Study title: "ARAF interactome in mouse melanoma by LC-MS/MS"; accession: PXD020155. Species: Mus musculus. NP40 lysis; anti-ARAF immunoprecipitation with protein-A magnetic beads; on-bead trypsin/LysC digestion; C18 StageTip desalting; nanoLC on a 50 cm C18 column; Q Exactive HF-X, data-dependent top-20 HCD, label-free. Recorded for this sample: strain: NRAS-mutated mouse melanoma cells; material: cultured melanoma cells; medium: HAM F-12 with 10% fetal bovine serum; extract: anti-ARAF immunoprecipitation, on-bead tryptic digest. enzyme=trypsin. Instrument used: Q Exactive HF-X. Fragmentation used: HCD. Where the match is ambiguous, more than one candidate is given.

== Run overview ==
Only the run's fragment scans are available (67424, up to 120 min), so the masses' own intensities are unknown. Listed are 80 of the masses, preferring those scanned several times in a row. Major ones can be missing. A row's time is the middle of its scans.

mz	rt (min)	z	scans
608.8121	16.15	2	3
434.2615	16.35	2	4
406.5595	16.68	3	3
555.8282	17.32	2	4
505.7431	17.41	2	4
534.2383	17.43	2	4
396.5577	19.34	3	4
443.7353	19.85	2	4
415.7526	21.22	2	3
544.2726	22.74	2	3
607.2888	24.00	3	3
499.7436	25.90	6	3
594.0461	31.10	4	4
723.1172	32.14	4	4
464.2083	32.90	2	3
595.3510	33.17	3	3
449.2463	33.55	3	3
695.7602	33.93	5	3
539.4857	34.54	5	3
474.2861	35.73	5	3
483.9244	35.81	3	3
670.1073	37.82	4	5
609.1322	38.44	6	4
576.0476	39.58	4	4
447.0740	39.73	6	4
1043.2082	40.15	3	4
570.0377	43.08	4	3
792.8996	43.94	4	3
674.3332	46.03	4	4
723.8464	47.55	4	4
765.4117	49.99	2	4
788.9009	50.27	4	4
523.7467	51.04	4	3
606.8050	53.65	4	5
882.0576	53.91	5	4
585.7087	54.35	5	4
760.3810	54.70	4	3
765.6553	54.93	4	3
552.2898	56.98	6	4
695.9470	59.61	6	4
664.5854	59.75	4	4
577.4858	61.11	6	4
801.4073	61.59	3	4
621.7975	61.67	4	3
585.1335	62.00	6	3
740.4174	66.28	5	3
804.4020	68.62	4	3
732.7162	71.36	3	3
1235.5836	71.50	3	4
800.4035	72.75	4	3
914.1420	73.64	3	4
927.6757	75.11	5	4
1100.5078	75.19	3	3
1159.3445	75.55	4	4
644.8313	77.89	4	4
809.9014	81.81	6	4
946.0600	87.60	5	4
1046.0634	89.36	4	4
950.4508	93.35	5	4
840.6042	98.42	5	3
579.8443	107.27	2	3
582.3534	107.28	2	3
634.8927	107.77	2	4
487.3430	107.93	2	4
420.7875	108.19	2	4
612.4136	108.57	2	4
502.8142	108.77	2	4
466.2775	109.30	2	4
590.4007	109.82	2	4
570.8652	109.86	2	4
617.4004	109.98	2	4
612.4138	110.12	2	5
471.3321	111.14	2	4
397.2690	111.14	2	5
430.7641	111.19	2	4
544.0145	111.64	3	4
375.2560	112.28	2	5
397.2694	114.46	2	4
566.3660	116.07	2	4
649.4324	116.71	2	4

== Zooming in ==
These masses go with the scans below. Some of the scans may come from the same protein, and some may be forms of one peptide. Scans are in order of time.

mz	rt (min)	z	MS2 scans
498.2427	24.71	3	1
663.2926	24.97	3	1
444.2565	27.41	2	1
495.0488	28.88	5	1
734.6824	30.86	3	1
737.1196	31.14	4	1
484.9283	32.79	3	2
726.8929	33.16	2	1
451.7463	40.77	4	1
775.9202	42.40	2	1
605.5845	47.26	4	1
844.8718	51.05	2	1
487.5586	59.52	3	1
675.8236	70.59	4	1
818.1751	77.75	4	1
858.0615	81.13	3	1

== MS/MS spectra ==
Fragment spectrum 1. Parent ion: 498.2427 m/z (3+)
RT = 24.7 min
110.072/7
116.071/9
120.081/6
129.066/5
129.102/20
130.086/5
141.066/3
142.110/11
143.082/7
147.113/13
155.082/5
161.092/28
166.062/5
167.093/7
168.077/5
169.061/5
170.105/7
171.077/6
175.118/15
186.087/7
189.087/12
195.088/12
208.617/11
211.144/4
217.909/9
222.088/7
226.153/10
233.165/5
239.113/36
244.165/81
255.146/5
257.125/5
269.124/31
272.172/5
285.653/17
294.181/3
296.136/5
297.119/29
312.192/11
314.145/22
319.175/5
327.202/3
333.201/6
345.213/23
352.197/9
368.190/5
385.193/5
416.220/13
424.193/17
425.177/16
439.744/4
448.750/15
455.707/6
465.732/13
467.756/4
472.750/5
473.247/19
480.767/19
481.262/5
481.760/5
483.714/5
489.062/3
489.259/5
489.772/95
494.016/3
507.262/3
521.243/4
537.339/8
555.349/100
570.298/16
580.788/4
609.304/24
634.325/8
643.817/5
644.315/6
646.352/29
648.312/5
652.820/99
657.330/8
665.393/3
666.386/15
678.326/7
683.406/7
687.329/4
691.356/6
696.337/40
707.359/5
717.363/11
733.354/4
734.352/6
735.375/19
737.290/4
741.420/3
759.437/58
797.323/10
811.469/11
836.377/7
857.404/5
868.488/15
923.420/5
Possible sequences:
#1 TSSGFRAESPGPGSR 0.99
Matched peaks: 120.081 is imm F, 161.092 is a2, 171.077 is b2-H2O, 175.118 is y1, 189.087 is b2, 208.617 is y4++, 285.653 is y6++, 319.175 is y3, 416.220 is y4, 473.247 is y5, 507.262 is y10++, 570.298 is y6, 580.788 is y11++, 609.304 is y12++, 643.817 is y13-H2O++, 644.315 is y13-H2O++ isotope, 652.820 is y13++, 657.330 is y7, 687.329 is y14-H2O++, 696.337 is y14++, 857.404 is y9, 923.420 is b9

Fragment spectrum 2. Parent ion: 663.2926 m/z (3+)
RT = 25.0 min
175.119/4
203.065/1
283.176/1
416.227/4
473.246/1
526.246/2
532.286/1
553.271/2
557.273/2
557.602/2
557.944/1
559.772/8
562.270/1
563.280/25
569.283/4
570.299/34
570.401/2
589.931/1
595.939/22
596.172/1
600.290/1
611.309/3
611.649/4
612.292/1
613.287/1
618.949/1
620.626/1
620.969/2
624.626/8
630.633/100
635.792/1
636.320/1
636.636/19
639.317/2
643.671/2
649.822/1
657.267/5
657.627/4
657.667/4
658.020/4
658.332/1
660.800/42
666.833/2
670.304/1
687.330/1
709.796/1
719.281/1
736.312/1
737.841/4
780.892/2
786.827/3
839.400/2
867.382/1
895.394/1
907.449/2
Against scan 1, this peptide measures about 495.15 Da heavier. Recurring here: scan 1's y1, y4, y5 and y6.
Possible sequences:
#1 SDGRTSSGFRAES(+79.97)PGPGSR 0.98
Matched peaks: 175.119 is y1, 203.065 is b2, 416.227 is y4, 473.246 is y5, 526.246 is b10++, 553.271 is y6-NH3, 570.299 is y6, 595.939 is y17+++, 600.290 is y12-H3PO4++, 630.633 is parent-H3PO4+++, 639.317 is y7-H3PO4, 657.627 is parent-NH3+++, 660.800 is b13-H3PO4++, 687.330 is y14-H3PO4++, 709.796 is b13++, 719.281 is y7-H2O, 736.312 is y14++, 737.841 is b15-H3PO4++, 786.827 is b15++, 839.400 is y9-H3PO4, 895.394 is b9

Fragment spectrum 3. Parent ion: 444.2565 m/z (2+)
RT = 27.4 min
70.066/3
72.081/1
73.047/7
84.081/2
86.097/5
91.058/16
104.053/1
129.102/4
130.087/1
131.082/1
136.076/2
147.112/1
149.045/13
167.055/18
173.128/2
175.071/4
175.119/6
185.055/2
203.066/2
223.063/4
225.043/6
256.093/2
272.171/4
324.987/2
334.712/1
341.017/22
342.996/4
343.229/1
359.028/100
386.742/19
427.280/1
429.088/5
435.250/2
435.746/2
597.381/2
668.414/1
Possible sequences:
#1 DSAGLRIR 0.90
Matched peaks: 86.097 is imm L/I, 175.071 is a2, 175.119 is y1, 185.055 is b2-H2O, 203.066 is b2, 256.093 is b3-H2O, 334.712 is y6-NH3++, 343.229 is y6++, 386.742 is y7++, 427.280 is y3-NH3, 435.250 is parent-H2O++, 435.746 is parent-NH3++, 597.381 is y5-NH3, 668.414 is y6-NH3

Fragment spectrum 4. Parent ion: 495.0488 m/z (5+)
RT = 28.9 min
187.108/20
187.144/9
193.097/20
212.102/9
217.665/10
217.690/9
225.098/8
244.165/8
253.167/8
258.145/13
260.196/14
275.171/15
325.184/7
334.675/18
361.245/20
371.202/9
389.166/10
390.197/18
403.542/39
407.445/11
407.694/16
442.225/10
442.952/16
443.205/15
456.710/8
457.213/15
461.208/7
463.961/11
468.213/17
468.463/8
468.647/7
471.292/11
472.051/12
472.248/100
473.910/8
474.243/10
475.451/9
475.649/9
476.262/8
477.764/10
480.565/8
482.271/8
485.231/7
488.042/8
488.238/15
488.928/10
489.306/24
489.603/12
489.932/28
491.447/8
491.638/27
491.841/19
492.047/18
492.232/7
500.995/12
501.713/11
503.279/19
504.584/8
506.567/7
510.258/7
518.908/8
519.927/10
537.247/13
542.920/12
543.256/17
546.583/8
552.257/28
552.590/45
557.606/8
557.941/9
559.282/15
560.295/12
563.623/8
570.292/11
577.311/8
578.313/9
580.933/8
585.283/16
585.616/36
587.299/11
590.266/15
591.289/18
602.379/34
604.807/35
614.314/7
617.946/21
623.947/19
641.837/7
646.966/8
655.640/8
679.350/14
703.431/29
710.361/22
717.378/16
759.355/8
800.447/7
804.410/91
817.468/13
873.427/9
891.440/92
Possible sequences:
#1 LRSDSHSRSLS(+79.97)PNHNTLQTLK 0.85
#2 LRSDSHSRS(+79.97)LSPNHNTLQTLK 0.05
#3 LRSDSHS(+79.97)RSLSPNHNTLQTLK 0.05
Positional isomers that this scan does not fully resolve.
Matched peaks (best match): 253.167 is b2-NH3, 260.196 is y2, 361.245 is y3, 471.292 is y4-H2O, 472.248 is b4, 475.451 is parent-H3PO4^5, 475.649 is parent-H3PO4^5 isotope, 477.764 is y8++, 489.306 is y4, 491.447 is parent-H2O^5, 491.638 is parent-NH3^5, 491.841 is parent-NH3^5 isotope, 506.567 is b13+++, 552.257 is b14+++, 552.590 is b14+++ isotope, 559.282 is b5, 563.623 is y14+++, 570.292 is b10++, 590.266 is b15+++, 602.379 is y5, 604.807 is b11-H3PO4++, 623.947 is b16+++, 703.431 is y6, 710.361 is b13-H3PO4++, 759.355 is b13++, 800.447 is y7-NH3, 817.468 is y7

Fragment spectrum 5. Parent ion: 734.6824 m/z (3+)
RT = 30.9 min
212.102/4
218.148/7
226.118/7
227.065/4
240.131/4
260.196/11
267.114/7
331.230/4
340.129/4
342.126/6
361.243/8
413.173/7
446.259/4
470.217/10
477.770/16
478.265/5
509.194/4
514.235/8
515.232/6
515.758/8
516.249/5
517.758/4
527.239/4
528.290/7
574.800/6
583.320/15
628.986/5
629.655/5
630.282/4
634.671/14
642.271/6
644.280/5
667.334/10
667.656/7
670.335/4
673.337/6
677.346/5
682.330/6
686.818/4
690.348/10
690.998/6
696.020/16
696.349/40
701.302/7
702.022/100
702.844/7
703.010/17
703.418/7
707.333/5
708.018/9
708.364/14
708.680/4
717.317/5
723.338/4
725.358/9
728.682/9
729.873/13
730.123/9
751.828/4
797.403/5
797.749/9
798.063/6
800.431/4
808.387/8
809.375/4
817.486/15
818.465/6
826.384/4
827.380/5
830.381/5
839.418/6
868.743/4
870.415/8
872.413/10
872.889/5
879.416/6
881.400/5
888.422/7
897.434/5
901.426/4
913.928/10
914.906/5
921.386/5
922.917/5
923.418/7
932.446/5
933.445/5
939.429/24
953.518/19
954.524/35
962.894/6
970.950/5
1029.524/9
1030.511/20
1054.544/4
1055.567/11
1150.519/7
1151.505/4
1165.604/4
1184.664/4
Compared with scan 4, this peptide measures about 269.18 Da lighter. Shared peaks include scan 4's y2, y3, y7 and y8++.
Possible sequences:
#1 SDSHSRSLS(+79.97)PNHNTLQTLK 0.65
#2 S(+79.97)DSHSRSLSPNHNTLQTLK 0.10
#3 something else 0.25
Positional isomers that this scan does not fully resolve.
Matched peaks (best match): 260.196 is y2, 361.243 is y3, 470.217 is b9-H3PO4++, 477.770 is y8++, 574.800 is y10-NH3++, 583.320 is y10++, 702.022 is parent-H3PO4+++, 728.682 is parent-H2O+++, 751.828 is b14-H3PO4++, 808.387 is b15-H3PO4++, 817.486 is y7, 870.415 is b8, 872.413 is b16-H3PO4++, 921.386 is b16++, 939.429 is b9-H3PO4, 954.524 is y8, 1150.519 is b11-H3PO4

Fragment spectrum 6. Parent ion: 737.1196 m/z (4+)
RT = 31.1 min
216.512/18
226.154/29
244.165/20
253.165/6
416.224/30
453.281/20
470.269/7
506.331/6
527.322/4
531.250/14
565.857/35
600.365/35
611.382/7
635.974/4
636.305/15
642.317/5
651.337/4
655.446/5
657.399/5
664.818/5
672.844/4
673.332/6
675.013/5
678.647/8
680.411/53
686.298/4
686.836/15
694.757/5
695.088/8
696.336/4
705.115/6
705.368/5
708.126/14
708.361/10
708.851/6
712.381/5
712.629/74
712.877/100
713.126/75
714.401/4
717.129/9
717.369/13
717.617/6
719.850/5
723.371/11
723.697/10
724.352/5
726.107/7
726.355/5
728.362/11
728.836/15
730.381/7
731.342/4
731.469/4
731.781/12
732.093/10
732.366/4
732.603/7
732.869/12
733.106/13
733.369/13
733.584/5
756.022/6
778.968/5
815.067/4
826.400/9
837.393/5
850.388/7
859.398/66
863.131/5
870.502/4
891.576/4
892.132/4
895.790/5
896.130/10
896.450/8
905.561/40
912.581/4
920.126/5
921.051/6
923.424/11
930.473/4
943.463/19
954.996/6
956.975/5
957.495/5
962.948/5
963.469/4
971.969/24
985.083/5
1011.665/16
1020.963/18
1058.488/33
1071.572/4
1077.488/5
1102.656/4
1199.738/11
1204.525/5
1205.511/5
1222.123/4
Possible sequences:
#1 TSSGFRAESPGPGSRSSS(+79.97)PKPKPLPTPR 0.55
#2 something else 0.45
Matched peaks: 453.281 is y8++, 470.269 is y4, 565.857 is y10++, 600.365 is y11-H3PO4++, 636.305 is b6, 675.013 is y19+++, 680.411 is y6, 712.629 is parent-H3PO4++++, 712.877 is parent-H3PO4++++ isotope, 713.126 is parent-H3PO4++++ 2nd isotope, 728.836 is b15-H2O++, 732.869 is parent-NH3++++, 756.022 is b22+++, 859.398 is b18-H3PO4++, 905.561 is y8, 923.424 is b9, 954.996 is y18-NH3++, 971.969 is b20-H3PO4++, 1020.963 is b20++, 1077.488 is b11, 1199.738 is y11-H3PO4

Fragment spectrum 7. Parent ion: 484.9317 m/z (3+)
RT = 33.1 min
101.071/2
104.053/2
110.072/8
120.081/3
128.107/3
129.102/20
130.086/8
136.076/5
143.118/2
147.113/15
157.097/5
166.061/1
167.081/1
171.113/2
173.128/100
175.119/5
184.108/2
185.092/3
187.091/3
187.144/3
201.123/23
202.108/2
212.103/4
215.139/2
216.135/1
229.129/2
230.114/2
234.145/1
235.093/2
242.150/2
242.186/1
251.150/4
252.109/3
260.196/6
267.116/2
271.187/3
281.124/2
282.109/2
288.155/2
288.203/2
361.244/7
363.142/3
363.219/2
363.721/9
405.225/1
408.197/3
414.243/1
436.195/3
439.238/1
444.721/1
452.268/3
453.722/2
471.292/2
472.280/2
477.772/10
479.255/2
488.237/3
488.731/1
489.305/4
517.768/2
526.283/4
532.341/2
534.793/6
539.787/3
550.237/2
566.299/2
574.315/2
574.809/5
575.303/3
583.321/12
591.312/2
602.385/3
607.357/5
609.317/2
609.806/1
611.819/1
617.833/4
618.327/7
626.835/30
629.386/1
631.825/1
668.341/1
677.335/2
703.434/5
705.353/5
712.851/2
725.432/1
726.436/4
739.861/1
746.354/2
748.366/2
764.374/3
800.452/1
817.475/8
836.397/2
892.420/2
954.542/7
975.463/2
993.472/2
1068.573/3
Against scan 4, the neutral mass is about 1018.43 Da lighter. Shared peaks include scan 4's y2, y3, y4, y5, y6, y7 and y8++.
Possible sequences:
#1 SLSPNHNTLQTLK 0.99
Matched peaks: 101.071 is imm Q, 110.072 is imm H, 129.102 is y1-H2O, 130.086 is y1-NH3, 147.113 is y1, 157.097 is SP-CO internal, 167.081 is SP-H2O internal, 173.128 is a2, 184.108 is PN-CO internal, 185.092 is SP internal, 187.144 is TL-CO internal, 201.123 is b2, 212.103 is PN internal, 215.139 is TL internal, 230.114 is QT internal, 242.150 is LQ internal, 242.186 is y2-H2O, 252.109 is NH internal, 260.196 is y2, 288.155 is b3, 361.244 is y3, 436.195 is SPNH internal, 471.292 is y4-H2O, 472.280 is y4-NH3, 477.772 is y8++, 479.255 is parent-NH3+++, 489.305 is y4, 526.283 is y9-NH3++, 534.793 is y9++, 574.315 is y10-H2O++, 574.809 is y10-NH3++, 583.321 is y10++, 602.385 is y5, 617.833 is y11-H2O++, 618.327 is y11-NH3++, 626.835 is y11++, 677.335 is PNHNTL internal, 703.434 is y6, 800.452 is y7-NH3, 817.475 is y7, 954.542 is y8, 1068.573 is y9

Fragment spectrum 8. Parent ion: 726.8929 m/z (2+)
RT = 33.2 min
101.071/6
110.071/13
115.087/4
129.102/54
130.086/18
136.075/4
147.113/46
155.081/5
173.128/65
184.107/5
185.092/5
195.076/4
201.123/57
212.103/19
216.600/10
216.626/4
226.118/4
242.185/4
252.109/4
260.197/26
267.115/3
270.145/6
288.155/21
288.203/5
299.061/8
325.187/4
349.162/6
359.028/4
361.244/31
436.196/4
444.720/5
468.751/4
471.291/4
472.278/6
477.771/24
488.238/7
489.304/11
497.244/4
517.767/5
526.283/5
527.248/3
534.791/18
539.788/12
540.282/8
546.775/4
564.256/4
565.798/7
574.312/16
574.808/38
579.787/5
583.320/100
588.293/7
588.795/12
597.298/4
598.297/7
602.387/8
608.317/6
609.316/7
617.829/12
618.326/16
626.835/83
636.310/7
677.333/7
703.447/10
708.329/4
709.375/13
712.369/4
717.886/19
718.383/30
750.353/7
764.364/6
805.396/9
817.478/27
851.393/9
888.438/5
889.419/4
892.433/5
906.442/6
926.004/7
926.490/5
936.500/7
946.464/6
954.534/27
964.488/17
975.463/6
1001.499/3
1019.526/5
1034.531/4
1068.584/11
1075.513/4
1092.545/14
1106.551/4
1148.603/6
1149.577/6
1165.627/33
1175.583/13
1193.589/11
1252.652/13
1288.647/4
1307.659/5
Same neutral mass as scan 7, at another charge and at about the same time. The peaks in common include scan 7's y5, y7, y8, y8++, y9, y9++, y10++ and y11++.
Possible sequences:
#1 SLSPNHNTLQTLK 0.99
Matched peaks: 101.071 is imm Q, 110.071 is imm H, 129.102 is y1-H2O, 130.086 is y1-NH3, 147.113 is y1, 173.128 is a2, 184.107 is PN-CO internal, 185.092 is SP internal, 201.123 is b2, 212.103 is PN internal, 242.185 is y2-H2O, 252.109 is NH internal, 260.197 is y2, 270.145 is b3-H2O, 288.155 is b3, 349.162 is PNH internal, 361.244 is y3, 436.196 is SPNH internal, 471.291 is y4-H2O, 472.278 is y4-NH3, 477.771 is y8++, 489.304 is y4, 526.283 is y9-NH3++, 534.791 is y9++, 546.775 is b10++, 564.256 is PNHNT internal, 574.312 is y10-H2O++, 574.808 is y10-NH3++, 583.320 is y10++, 588.293 is b11-H2O++, 597.298 is b11++, 602.387 is y5, 608.317 is a6, 617.829 is y11-H2O++, 618.326 is y11-NH3++, 626.835 is y11++, 636.310 is b6, 677.333 is PNHNTL internal, 717.886 is parent-H2O++, 718.383 is parent-NH3++, 750.353 is b7, 817.478 is y7, 851.393 is b8, 946.464 is b9-H2O, 954.534 is y8, 964.488 is b9, 1068.584 is y9, 1075.513 is b10-NH3, 1092.545 is b10, 1148.603 is y10-NH3, 1165.627 is y10, 1175.583 is b11-H2O, 1193.589 is b11, 1252.652 is y11

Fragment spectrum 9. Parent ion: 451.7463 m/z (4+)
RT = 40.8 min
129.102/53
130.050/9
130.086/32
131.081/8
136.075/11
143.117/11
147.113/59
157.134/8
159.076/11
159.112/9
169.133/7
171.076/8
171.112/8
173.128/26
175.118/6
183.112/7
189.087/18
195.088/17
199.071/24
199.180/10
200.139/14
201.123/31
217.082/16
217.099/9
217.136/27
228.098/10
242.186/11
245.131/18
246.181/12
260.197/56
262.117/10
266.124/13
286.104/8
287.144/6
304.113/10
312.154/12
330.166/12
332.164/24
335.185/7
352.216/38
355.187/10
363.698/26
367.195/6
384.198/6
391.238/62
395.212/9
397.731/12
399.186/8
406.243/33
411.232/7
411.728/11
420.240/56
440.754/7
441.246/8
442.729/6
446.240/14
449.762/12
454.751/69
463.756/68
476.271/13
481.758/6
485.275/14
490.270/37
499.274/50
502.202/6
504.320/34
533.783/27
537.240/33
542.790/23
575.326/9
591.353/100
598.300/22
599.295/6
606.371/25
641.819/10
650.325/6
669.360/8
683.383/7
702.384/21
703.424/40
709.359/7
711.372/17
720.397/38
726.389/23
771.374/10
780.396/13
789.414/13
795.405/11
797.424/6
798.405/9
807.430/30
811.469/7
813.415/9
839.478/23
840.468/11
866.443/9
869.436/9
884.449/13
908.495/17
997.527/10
Possible sequences:
#1 KPRGTEGLSASESLMLK 0.99
Matched peaks: 129.102 is y1-H2O, 130.086 is y1-NH3, 131.081 is GT-CO internal, 143.117 is GL-CO internal, 147.113 is y1, 159.076 is GT internal, 171.112 is GL internal, 173.128 is LS-CO internal, 183.112 is LS-H2O internal, 189.087 is SE-CO internal, 199.071 is SE-H2O internal, 201.123 is LS internal, 217.082 is SE internal, 217.136 is LM-CO internal, 242.186 is y2-H2O, 245.131 is LM internal, 260.197 is y2, 286.104 is SES-H2O internal, 304.113 is SES internal, 312.154 is ESL-H2O internal, 330.166 is ESL internal, 332.164 is SLM internal, 335.185 is b6++, 355.187 is b7-NH3++, 363.698 is b7++, 391.238 is y3, 395.212 is y7-H2O++, 411.232 is b8-H2O++, 411.728 is b8-NH3++, 420.240 is b8++, 454.751 is b9-H2O++, 463.756 is b9++, 490.270 is b10-H2O++, 499.274 is b10++, 504.320 is y4, 533.783 is b11-H2O++, 542.790 is b11++, 591.353 is y5, 641.819 is b13-H2O++, 702.384 is y6-H2O, 709.359 is b7-NH3, 720.397 is y6, 726.389 is b7, 789.414 is y7-H2O, 807.430 is y7, 839.478 is b8, 908.495 is b9-H2O

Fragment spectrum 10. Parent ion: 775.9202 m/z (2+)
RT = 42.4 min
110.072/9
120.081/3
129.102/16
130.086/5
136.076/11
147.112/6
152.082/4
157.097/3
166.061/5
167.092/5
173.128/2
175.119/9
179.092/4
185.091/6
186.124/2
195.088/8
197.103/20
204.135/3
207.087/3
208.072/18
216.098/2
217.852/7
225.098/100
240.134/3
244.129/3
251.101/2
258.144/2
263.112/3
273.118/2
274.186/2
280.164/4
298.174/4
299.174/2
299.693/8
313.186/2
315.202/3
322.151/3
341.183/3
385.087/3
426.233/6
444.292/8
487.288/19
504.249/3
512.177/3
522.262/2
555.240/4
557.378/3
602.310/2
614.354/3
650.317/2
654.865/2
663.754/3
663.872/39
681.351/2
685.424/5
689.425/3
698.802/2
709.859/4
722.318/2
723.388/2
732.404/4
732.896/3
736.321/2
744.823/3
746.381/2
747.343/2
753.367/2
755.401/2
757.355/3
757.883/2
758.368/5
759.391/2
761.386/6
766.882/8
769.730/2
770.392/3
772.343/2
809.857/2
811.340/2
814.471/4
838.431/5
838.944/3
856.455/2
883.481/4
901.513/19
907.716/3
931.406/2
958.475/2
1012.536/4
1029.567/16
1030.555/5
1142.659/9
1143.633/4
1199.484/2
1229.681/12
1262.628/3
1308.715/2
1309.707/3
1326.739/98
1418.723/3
Possible sequences:
#1 SHPSLQSEQIGIVR 0.99
Matched peaks: 110.072 is imm H, 157.097 is PS-CO internal, 175.119 is y1, 185.091 is PS internal, 197.103 is a2, 207.087 is b2-H2O, 216.098 is QS internal, 225.098 is b2, 274.186 is y2, 280.164 is PSL-H2O internal, 298.174 is PSL internal, 322.151 is b3, 426.233 is PSLQ internal, 444.292 is y4, 504.249 is b5-H2O, 522.262 is b5, 557.378 is y5, 650.317 is b6, 654.865 is y12-H2O++, 663.872 is y12++, 685.424 is y6, 723.388 is y13-H2O++, 732.404 is y13++, 814.471 is y7, 901.513 is y8, 1012.536 is y9-NH3, 1029.567 is y9, 1142.659 is y10, 1229.681 is y11, 1308.715 is y12-H2O, 1309.707 is y12-NH3, 1326.739 is y12

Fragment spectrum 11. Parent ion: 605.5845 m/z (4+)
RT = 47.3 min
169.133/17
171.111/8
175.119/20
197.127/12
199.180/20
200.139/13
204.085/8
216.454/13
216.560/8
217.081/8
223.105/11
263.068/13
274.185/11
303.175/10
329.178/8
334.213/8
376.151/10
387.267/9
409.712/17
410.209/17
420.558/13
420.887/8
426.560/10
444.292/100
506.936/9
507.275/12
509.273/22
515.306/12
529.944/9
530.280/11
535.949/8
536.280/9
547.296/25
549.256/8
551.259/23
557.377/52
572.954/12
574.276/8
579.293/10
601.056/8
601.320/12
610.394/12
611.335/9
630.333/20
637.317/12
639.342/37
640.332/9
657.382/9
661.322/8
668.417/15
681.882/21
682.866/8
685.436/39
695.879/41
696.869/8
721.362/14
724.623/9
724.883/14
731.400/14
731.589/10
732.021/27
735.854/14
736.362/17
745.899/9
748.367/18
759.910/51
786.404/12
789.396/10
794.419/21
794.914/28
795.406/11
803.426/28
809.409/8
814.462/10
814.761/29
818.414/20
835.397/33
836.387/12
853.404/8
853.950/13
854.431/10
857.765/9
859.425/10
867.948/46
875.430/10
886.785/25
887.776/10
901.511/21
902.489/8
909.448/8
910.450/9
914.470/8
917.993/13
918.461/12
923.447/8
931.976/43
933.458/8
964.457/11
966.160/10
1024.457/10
Compared with scan 10, this peptide measures about 868.48 Da heavier. The peaks in common include scan 10's y1, y2, y4, y5, y6 and y8.
Possible sequences:
#1 DSAGLRIRSHPSLQSEQIGIVR 0.99
Matched peaks: 171.111 is GL internal, 175.119 is y1, 217.081 is SE internal, 274.185 is y2, 387.267 is y3, 426.560 is b12+++, 444.292 is y4, 506.936 is b14+++, 507.275 is b14+++ isotope, 535.949 is b15+++, 536.280 is b15+++ isotope, 547.296 is b10++, 557.377 is y5, 601.320 is parent-NH3++++, 630.333 is b12-H2O++, 639.342 is b12++, 668.417 is y6-NH3, 685.436 is y6, 695.879 is b13++, 759.910 is b14++, 794.419 is b15-H2O++, 794.914 is b15-NH3++, 803.426 is b15++, 859.425 is b16-NH3++, 867.948 is b16++, 901.511 is y8, 931.976 is b17++

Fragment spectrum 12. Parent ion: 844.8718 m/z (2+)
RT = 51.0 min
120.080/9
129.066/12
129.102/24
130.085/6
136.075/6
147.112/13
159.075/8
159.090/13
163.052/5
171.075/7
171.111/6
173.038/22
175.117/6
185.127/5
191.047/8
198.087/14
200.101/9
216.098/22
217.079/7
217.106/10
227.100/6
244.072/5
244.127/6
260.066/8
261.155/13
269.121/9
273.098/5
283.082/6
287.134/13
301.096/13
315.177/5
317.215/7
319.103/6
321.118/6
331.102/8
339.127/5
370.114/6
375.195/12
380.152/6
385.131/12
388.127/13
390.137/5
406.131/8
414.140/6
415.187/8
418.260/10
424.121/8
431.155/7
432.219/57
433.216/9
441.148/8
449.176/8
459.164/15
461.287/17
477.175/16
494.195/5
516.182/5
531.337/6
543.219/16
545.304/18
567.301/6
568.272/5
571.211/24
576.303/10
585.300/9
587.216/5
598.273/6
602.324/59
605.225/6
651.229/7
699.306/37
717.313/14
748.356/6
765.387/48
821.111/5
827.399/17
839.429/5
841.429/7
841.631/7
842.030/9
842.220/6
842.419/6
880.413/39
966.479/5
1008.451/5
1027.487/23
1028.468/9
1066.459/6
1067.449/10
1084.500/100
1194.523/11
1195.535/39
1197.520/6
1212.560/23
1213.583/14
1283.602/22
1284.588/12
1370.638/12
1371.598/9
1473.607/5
Possible sequences:
#1 GASCSAQGFDYGLGNNK 0.99
Matched peaks: 120.080 is imm F, 129.066 is b2, 129.102 is y1-H2O, 130.085 is y1-NH3, 136.075 is imm Y, 147.112 is y1, 159.075 is AS internal, 163.052 is SC-CO internal, 171.111 is GL internal, 173.038 is SC-H2O internal, 191.047 is SC internal, 198.087 is b3-H2O, 200.101 is AQ internal, 216.098 is b3, 244.127 is y2-NH3, 261.155 is y2, 269.121 is SAQ-H2O internal, 287.134 is SAQ internal, 301.096 is b4-H2O, 319.103 is b4, 375.195 is y3, 388.127 is b5-H2O, 415.187 is y4-NH3, 432.219 is y4, 459.164 is b6-H2O, 477.175 is b6, 545.304 is y5, 585.300 is y6-NH3, 587.216 is b7-H2O, 598.273 is y11-NH3++, 602.324 is y6, 605.225 is b7, 748.356 is y7-NH3, 765.387 is y7, 880.413 is y8, 1027.487 is y9, 1084.500 is y10, 1195.535 is y11-NH3, 1212.560 is y11, 1283.602 is y12, 1370.638 is y13

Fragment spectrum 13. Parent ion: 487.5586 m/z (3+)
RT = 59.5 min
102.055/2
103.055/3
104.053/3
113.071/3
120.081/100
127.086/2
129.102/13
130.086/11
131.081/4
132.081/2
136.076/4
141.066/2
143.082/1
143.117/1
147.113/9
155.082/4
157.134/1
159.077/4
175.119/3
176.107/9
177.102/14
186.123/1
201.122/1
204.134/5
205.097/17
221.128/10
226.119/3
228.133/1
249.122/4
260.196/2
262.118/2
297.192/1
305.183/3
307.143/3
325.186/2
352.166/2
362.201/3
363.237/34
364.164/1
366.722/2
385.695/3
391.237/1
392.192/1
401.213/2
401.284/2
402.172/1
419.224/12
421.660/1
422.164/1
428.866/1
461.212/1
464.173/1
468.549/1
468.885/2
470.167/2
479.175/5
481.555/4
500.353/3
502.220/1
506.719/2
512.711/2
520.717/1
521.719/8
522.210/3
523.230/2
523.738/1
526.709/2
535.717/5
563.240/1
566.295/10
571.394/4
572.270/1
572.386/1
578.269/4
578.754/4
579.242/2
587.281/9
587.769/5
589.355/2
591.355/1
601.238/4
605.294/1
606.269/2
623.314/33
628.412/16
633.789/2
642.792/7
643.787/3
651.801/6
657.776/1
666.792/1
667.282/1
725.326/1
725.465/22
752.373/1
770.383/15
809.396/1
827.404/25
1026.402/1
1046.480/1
Possible sequences:
#1 GTEGLSASESLMLK, carrying a calcium ion in place of two protons (+37.947 Da) at an undetermined site 0.40
#2 something else 0.60
Matched peaks: 102.055 is imm E, 104.053 is imm M, 129.102 is y1-H2O, 130.086 is y1-NH3, 131.081 is a2, 141.066 is b2-H2O, 147.113 is y1, 159.077 is b2, 260.196 is y2, 391.237 is y3, 468.549 is y13+++, 468.885 is y13+++ isotope, 481.555 is parent-H2O+++, 502.220 is y9++, 578.269 is y11-H2O++, 587.281 is y11++, 591.355 is y5, 642.792 is y12-H2O++, 651.801 is y12++

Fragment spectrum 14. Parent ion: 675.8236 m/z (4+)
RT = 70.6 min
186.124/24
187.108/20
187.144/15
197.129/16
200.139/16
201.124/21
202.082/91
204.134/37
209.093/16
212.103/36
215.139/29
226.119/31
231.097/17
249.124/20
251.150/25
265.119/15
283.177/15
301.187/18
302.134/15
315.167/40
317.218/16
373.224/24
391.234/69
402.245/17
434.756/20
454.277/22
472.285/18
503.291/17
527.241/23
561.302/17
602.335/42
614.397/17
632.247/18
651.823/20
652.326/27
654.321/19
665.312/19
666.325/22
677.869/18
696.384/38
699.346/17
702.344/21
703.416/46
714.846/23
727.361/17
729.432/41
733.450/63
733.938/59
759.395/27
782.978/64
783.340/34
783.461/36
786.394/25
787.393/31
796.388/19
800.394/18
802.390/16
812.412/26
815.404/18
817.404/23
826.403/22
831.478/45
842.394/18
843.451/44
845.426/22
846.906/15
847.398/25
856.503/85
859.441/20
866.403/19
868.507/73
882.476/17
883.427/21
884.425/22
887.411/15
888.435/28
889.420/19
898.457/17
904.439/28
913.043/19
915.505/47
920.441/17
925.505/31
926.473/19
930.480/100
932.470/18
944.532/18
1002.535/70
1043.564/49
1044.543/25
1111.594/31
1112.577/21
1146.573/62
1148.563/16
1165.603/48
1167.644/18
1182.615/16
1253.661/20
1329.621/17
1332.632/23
Possible sequences:
#1 KYVPNMNGYTEAWCLSFNQHLGK 0.99
Matched peaks: 186.124 is y2-H2O, 187.108 is y2-NH3, 204.134 is y2, 302.134 is TEA internal, 317.218 is y3, 373.224 is b3-H2O, 391.234 is b3, 454.277 is y4, 602.335 is b5, 696.384 is y6, 702.344 is y12++, 817.404 is y14++, 843.451 is y7, 847.398 is b7, 887.411 is b8-NH3, 904.439 is b8, 930.480 is y8, 1043.564 is y9, 1146.573 is y10, 1332.632 is y11
Apparently also in the isolation window: SVYSWDIVVQR [z=2] - 402.245 is y3, 614.397 is y5, 915.505 is y7, 1002.535 is y8, 1165.603 is y9

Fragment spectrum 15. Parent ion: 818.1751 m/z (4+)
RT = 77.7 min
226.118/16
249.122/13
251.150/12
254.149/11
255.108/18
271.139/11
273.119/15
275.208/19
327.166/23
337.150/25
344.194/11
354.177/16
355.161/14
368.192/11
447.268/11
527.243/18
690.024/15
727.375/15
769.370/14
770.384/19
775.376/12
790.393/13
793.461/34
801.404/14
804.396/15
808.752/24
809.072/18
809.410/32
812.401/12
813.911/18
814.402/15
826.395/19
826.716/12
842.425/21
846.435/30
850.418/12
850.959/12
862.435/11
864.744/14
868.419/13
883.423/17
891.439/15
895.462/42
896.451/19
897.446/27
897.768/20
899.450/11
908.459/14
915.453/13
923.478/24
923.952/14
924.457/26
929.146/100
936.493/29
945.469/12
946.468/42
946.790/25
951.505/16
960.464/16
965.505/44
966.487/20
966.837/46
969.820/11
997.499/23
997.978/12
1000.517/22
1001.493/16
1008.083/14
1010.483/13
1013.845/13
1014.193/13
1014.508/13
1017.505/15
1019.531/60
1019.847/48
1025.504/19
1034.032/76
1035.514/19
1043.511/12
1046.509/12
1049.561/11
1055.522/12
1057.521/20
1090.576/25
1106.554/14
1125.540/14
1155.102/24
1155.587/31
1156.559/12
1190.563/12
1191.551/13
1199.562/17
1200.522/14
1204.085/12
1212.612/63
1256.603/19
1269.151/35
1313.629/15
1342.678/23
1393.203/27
Possible sequences:
#1 VNGTITFIDEIHNDDGVWLRLNEETIKK 0.99
Matched peaks: 249.122 is TF internal, 251.150 is IH internal, 255.108 is NGT-H2O internal, 271.139 is b3, 273.119 is NGT internal, 275.208 is y2, 354.177 is b4-H2O, 355.161 is b4-NH3, 727.375 is y18+++, 793.461 is y13++, 808.752 is y20+++, 813.911 is parent-NH3++++, 846.435 is y21+++, 850.959 is y14++, 895.462 is y22+++, 929.146 is y23+++, 965.505 is y16++, 966.837 is y24+++, 1000.517 is y25+++, 1019.531 is y26+++, 1025.504 is y17-NH3++, 1034.032 is y17++, 1090.576 is y18++, 1155.102 is y19++, 1204.085 is y20-NH3++, 1212.612 is y20++, 1269.151 is y21++, 1342.678 is y22++, 1393.203 is y23++

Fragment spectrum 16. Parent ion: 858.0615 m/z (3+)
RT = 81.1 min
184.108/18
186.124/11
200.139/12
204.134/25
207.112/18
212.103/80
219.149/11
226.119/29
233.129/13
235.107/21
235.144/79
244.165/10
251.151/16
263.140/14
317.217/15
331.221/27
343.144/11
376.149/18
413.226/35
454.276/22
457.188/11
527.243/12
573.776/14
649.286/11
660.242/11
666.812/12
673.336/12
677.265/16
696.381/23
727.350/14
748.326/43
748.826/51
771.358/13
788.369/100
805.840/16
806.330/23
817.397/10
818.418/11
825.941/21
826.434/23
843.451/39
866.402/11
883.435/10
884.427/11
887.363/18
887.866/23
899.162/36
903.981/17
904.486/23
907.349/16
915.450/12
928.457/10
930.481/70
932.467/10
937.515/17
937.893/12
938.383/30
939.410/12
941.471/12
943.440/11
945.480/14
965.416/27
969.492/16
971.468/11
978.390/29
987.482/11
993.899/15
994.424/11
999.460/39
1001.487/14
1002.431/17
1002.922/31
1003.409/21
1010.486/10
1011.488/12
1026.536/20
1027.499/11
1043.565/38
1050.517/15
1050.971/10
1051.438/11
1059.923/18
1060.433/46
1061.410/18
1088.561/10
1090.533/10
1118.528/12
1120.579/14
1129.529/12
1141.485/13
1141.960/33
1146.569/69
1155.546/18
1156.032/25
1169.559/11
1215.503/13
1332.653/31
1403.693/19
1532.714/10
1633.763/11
Against scan 14, this peptide measures about 128.10 Da lighter. Shared peaks include scan 14's y4, y6, y7, y8, y9, y10, y11 and y14++. Shifted by that mass: scan 14's b3 to 263.140 (b2 here).
Possible sequences:
#1 YVPNMNGYTEAWCLSFNQHLGK 0.99
Matched peaks: 186.124 is y2-H2O, 204.134 is y2, 235.144 is a2, 263.140 is b2, 317.217 is y3, 343.144 is PNM internal, 454.276 is y4, 457.188 is PNMN internal, 696.381 is y6, 817.397 is y14++, 826.434 is y7-NH3, 843.451 is y7, 930.481 is y8, 939.410 is b8, 1026.536 is y9-NH3, 1043.565 is y9, 1129.529 is y10-NH3, 1146.569 is y10, 1155.546 is y20++, 1332.653 is y11, 1403.693 is y12, 1532.714 is y13, 1633.763 is y14

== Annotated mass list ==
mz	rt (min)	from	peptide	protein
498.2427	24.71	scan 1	TSSGFRAESPGPGSR	Mycbp2
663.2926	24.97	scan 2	SDGRTSSGFRAES(+79.97)PGPGSR	Mycbp2
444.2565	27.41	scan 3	DSAGLRIR	Mycbp2
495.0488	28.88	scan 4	LRSDSHSRSLS(+79.97)PNHNTLQTLK (site uncertain)	Mycbp2
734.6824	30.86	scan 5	SDSHSRSLS(+79.97)PNHNTLQTLK (uncertain)	Mycbp2, if the peptide is right
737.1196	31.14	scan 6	TSSGFRAESPGPGSRSSS(+79.97)PKPKPLPTPR (uncertain)	Mycbp2, if the peptide is right
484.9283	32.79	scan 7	SLSPNHNTLQTLK	Mycbp2
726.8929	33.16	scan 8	SLSPNHNTLQTLK	Mycbp2
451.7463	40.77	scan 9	KPRGTEGLSASESLMLK	Mycbp2
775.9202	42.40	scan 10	SHPSLQSEQIGIVR	Mycbp2
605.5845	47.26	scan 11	DSAGLRIRSHPSLQSEQIGIVR	Mycbp2
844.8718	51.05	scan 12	GASCSAQGFDYGLGNNK	Mycbp2
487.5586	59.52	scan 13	GTEGLSASESLMLK with a calcium ion in place of two protons (+37.947 Da) (unlocalised) (only a guess)	Mycbp2, if the peptide is right
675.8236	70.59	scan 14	KYVPNMNGYTEAWCLSFNQHLGK	Mycbp2
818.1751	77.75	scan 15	VNGTITFIDEIHNDDGVWLRLNEETIKK	Mycbp2
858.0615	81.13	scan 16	YVPNMNGYTEAWCLSFNQHLGK	Mycbp2

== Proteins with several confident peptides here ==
- Scans 1, 2, 3, 4, 7, 8, 9, 10, 11, 12, 14, 15 and 16: 12 peptides of E3 ubiquitin-protein ligase MYCBP2 (Mycbp2, Q7TPH6). These scans cover residues 2470-2541, 2717-2733, 2829-2845 and 2851-2890 of its 4749 residues. Scans 5, 6 and 13 may belong here too.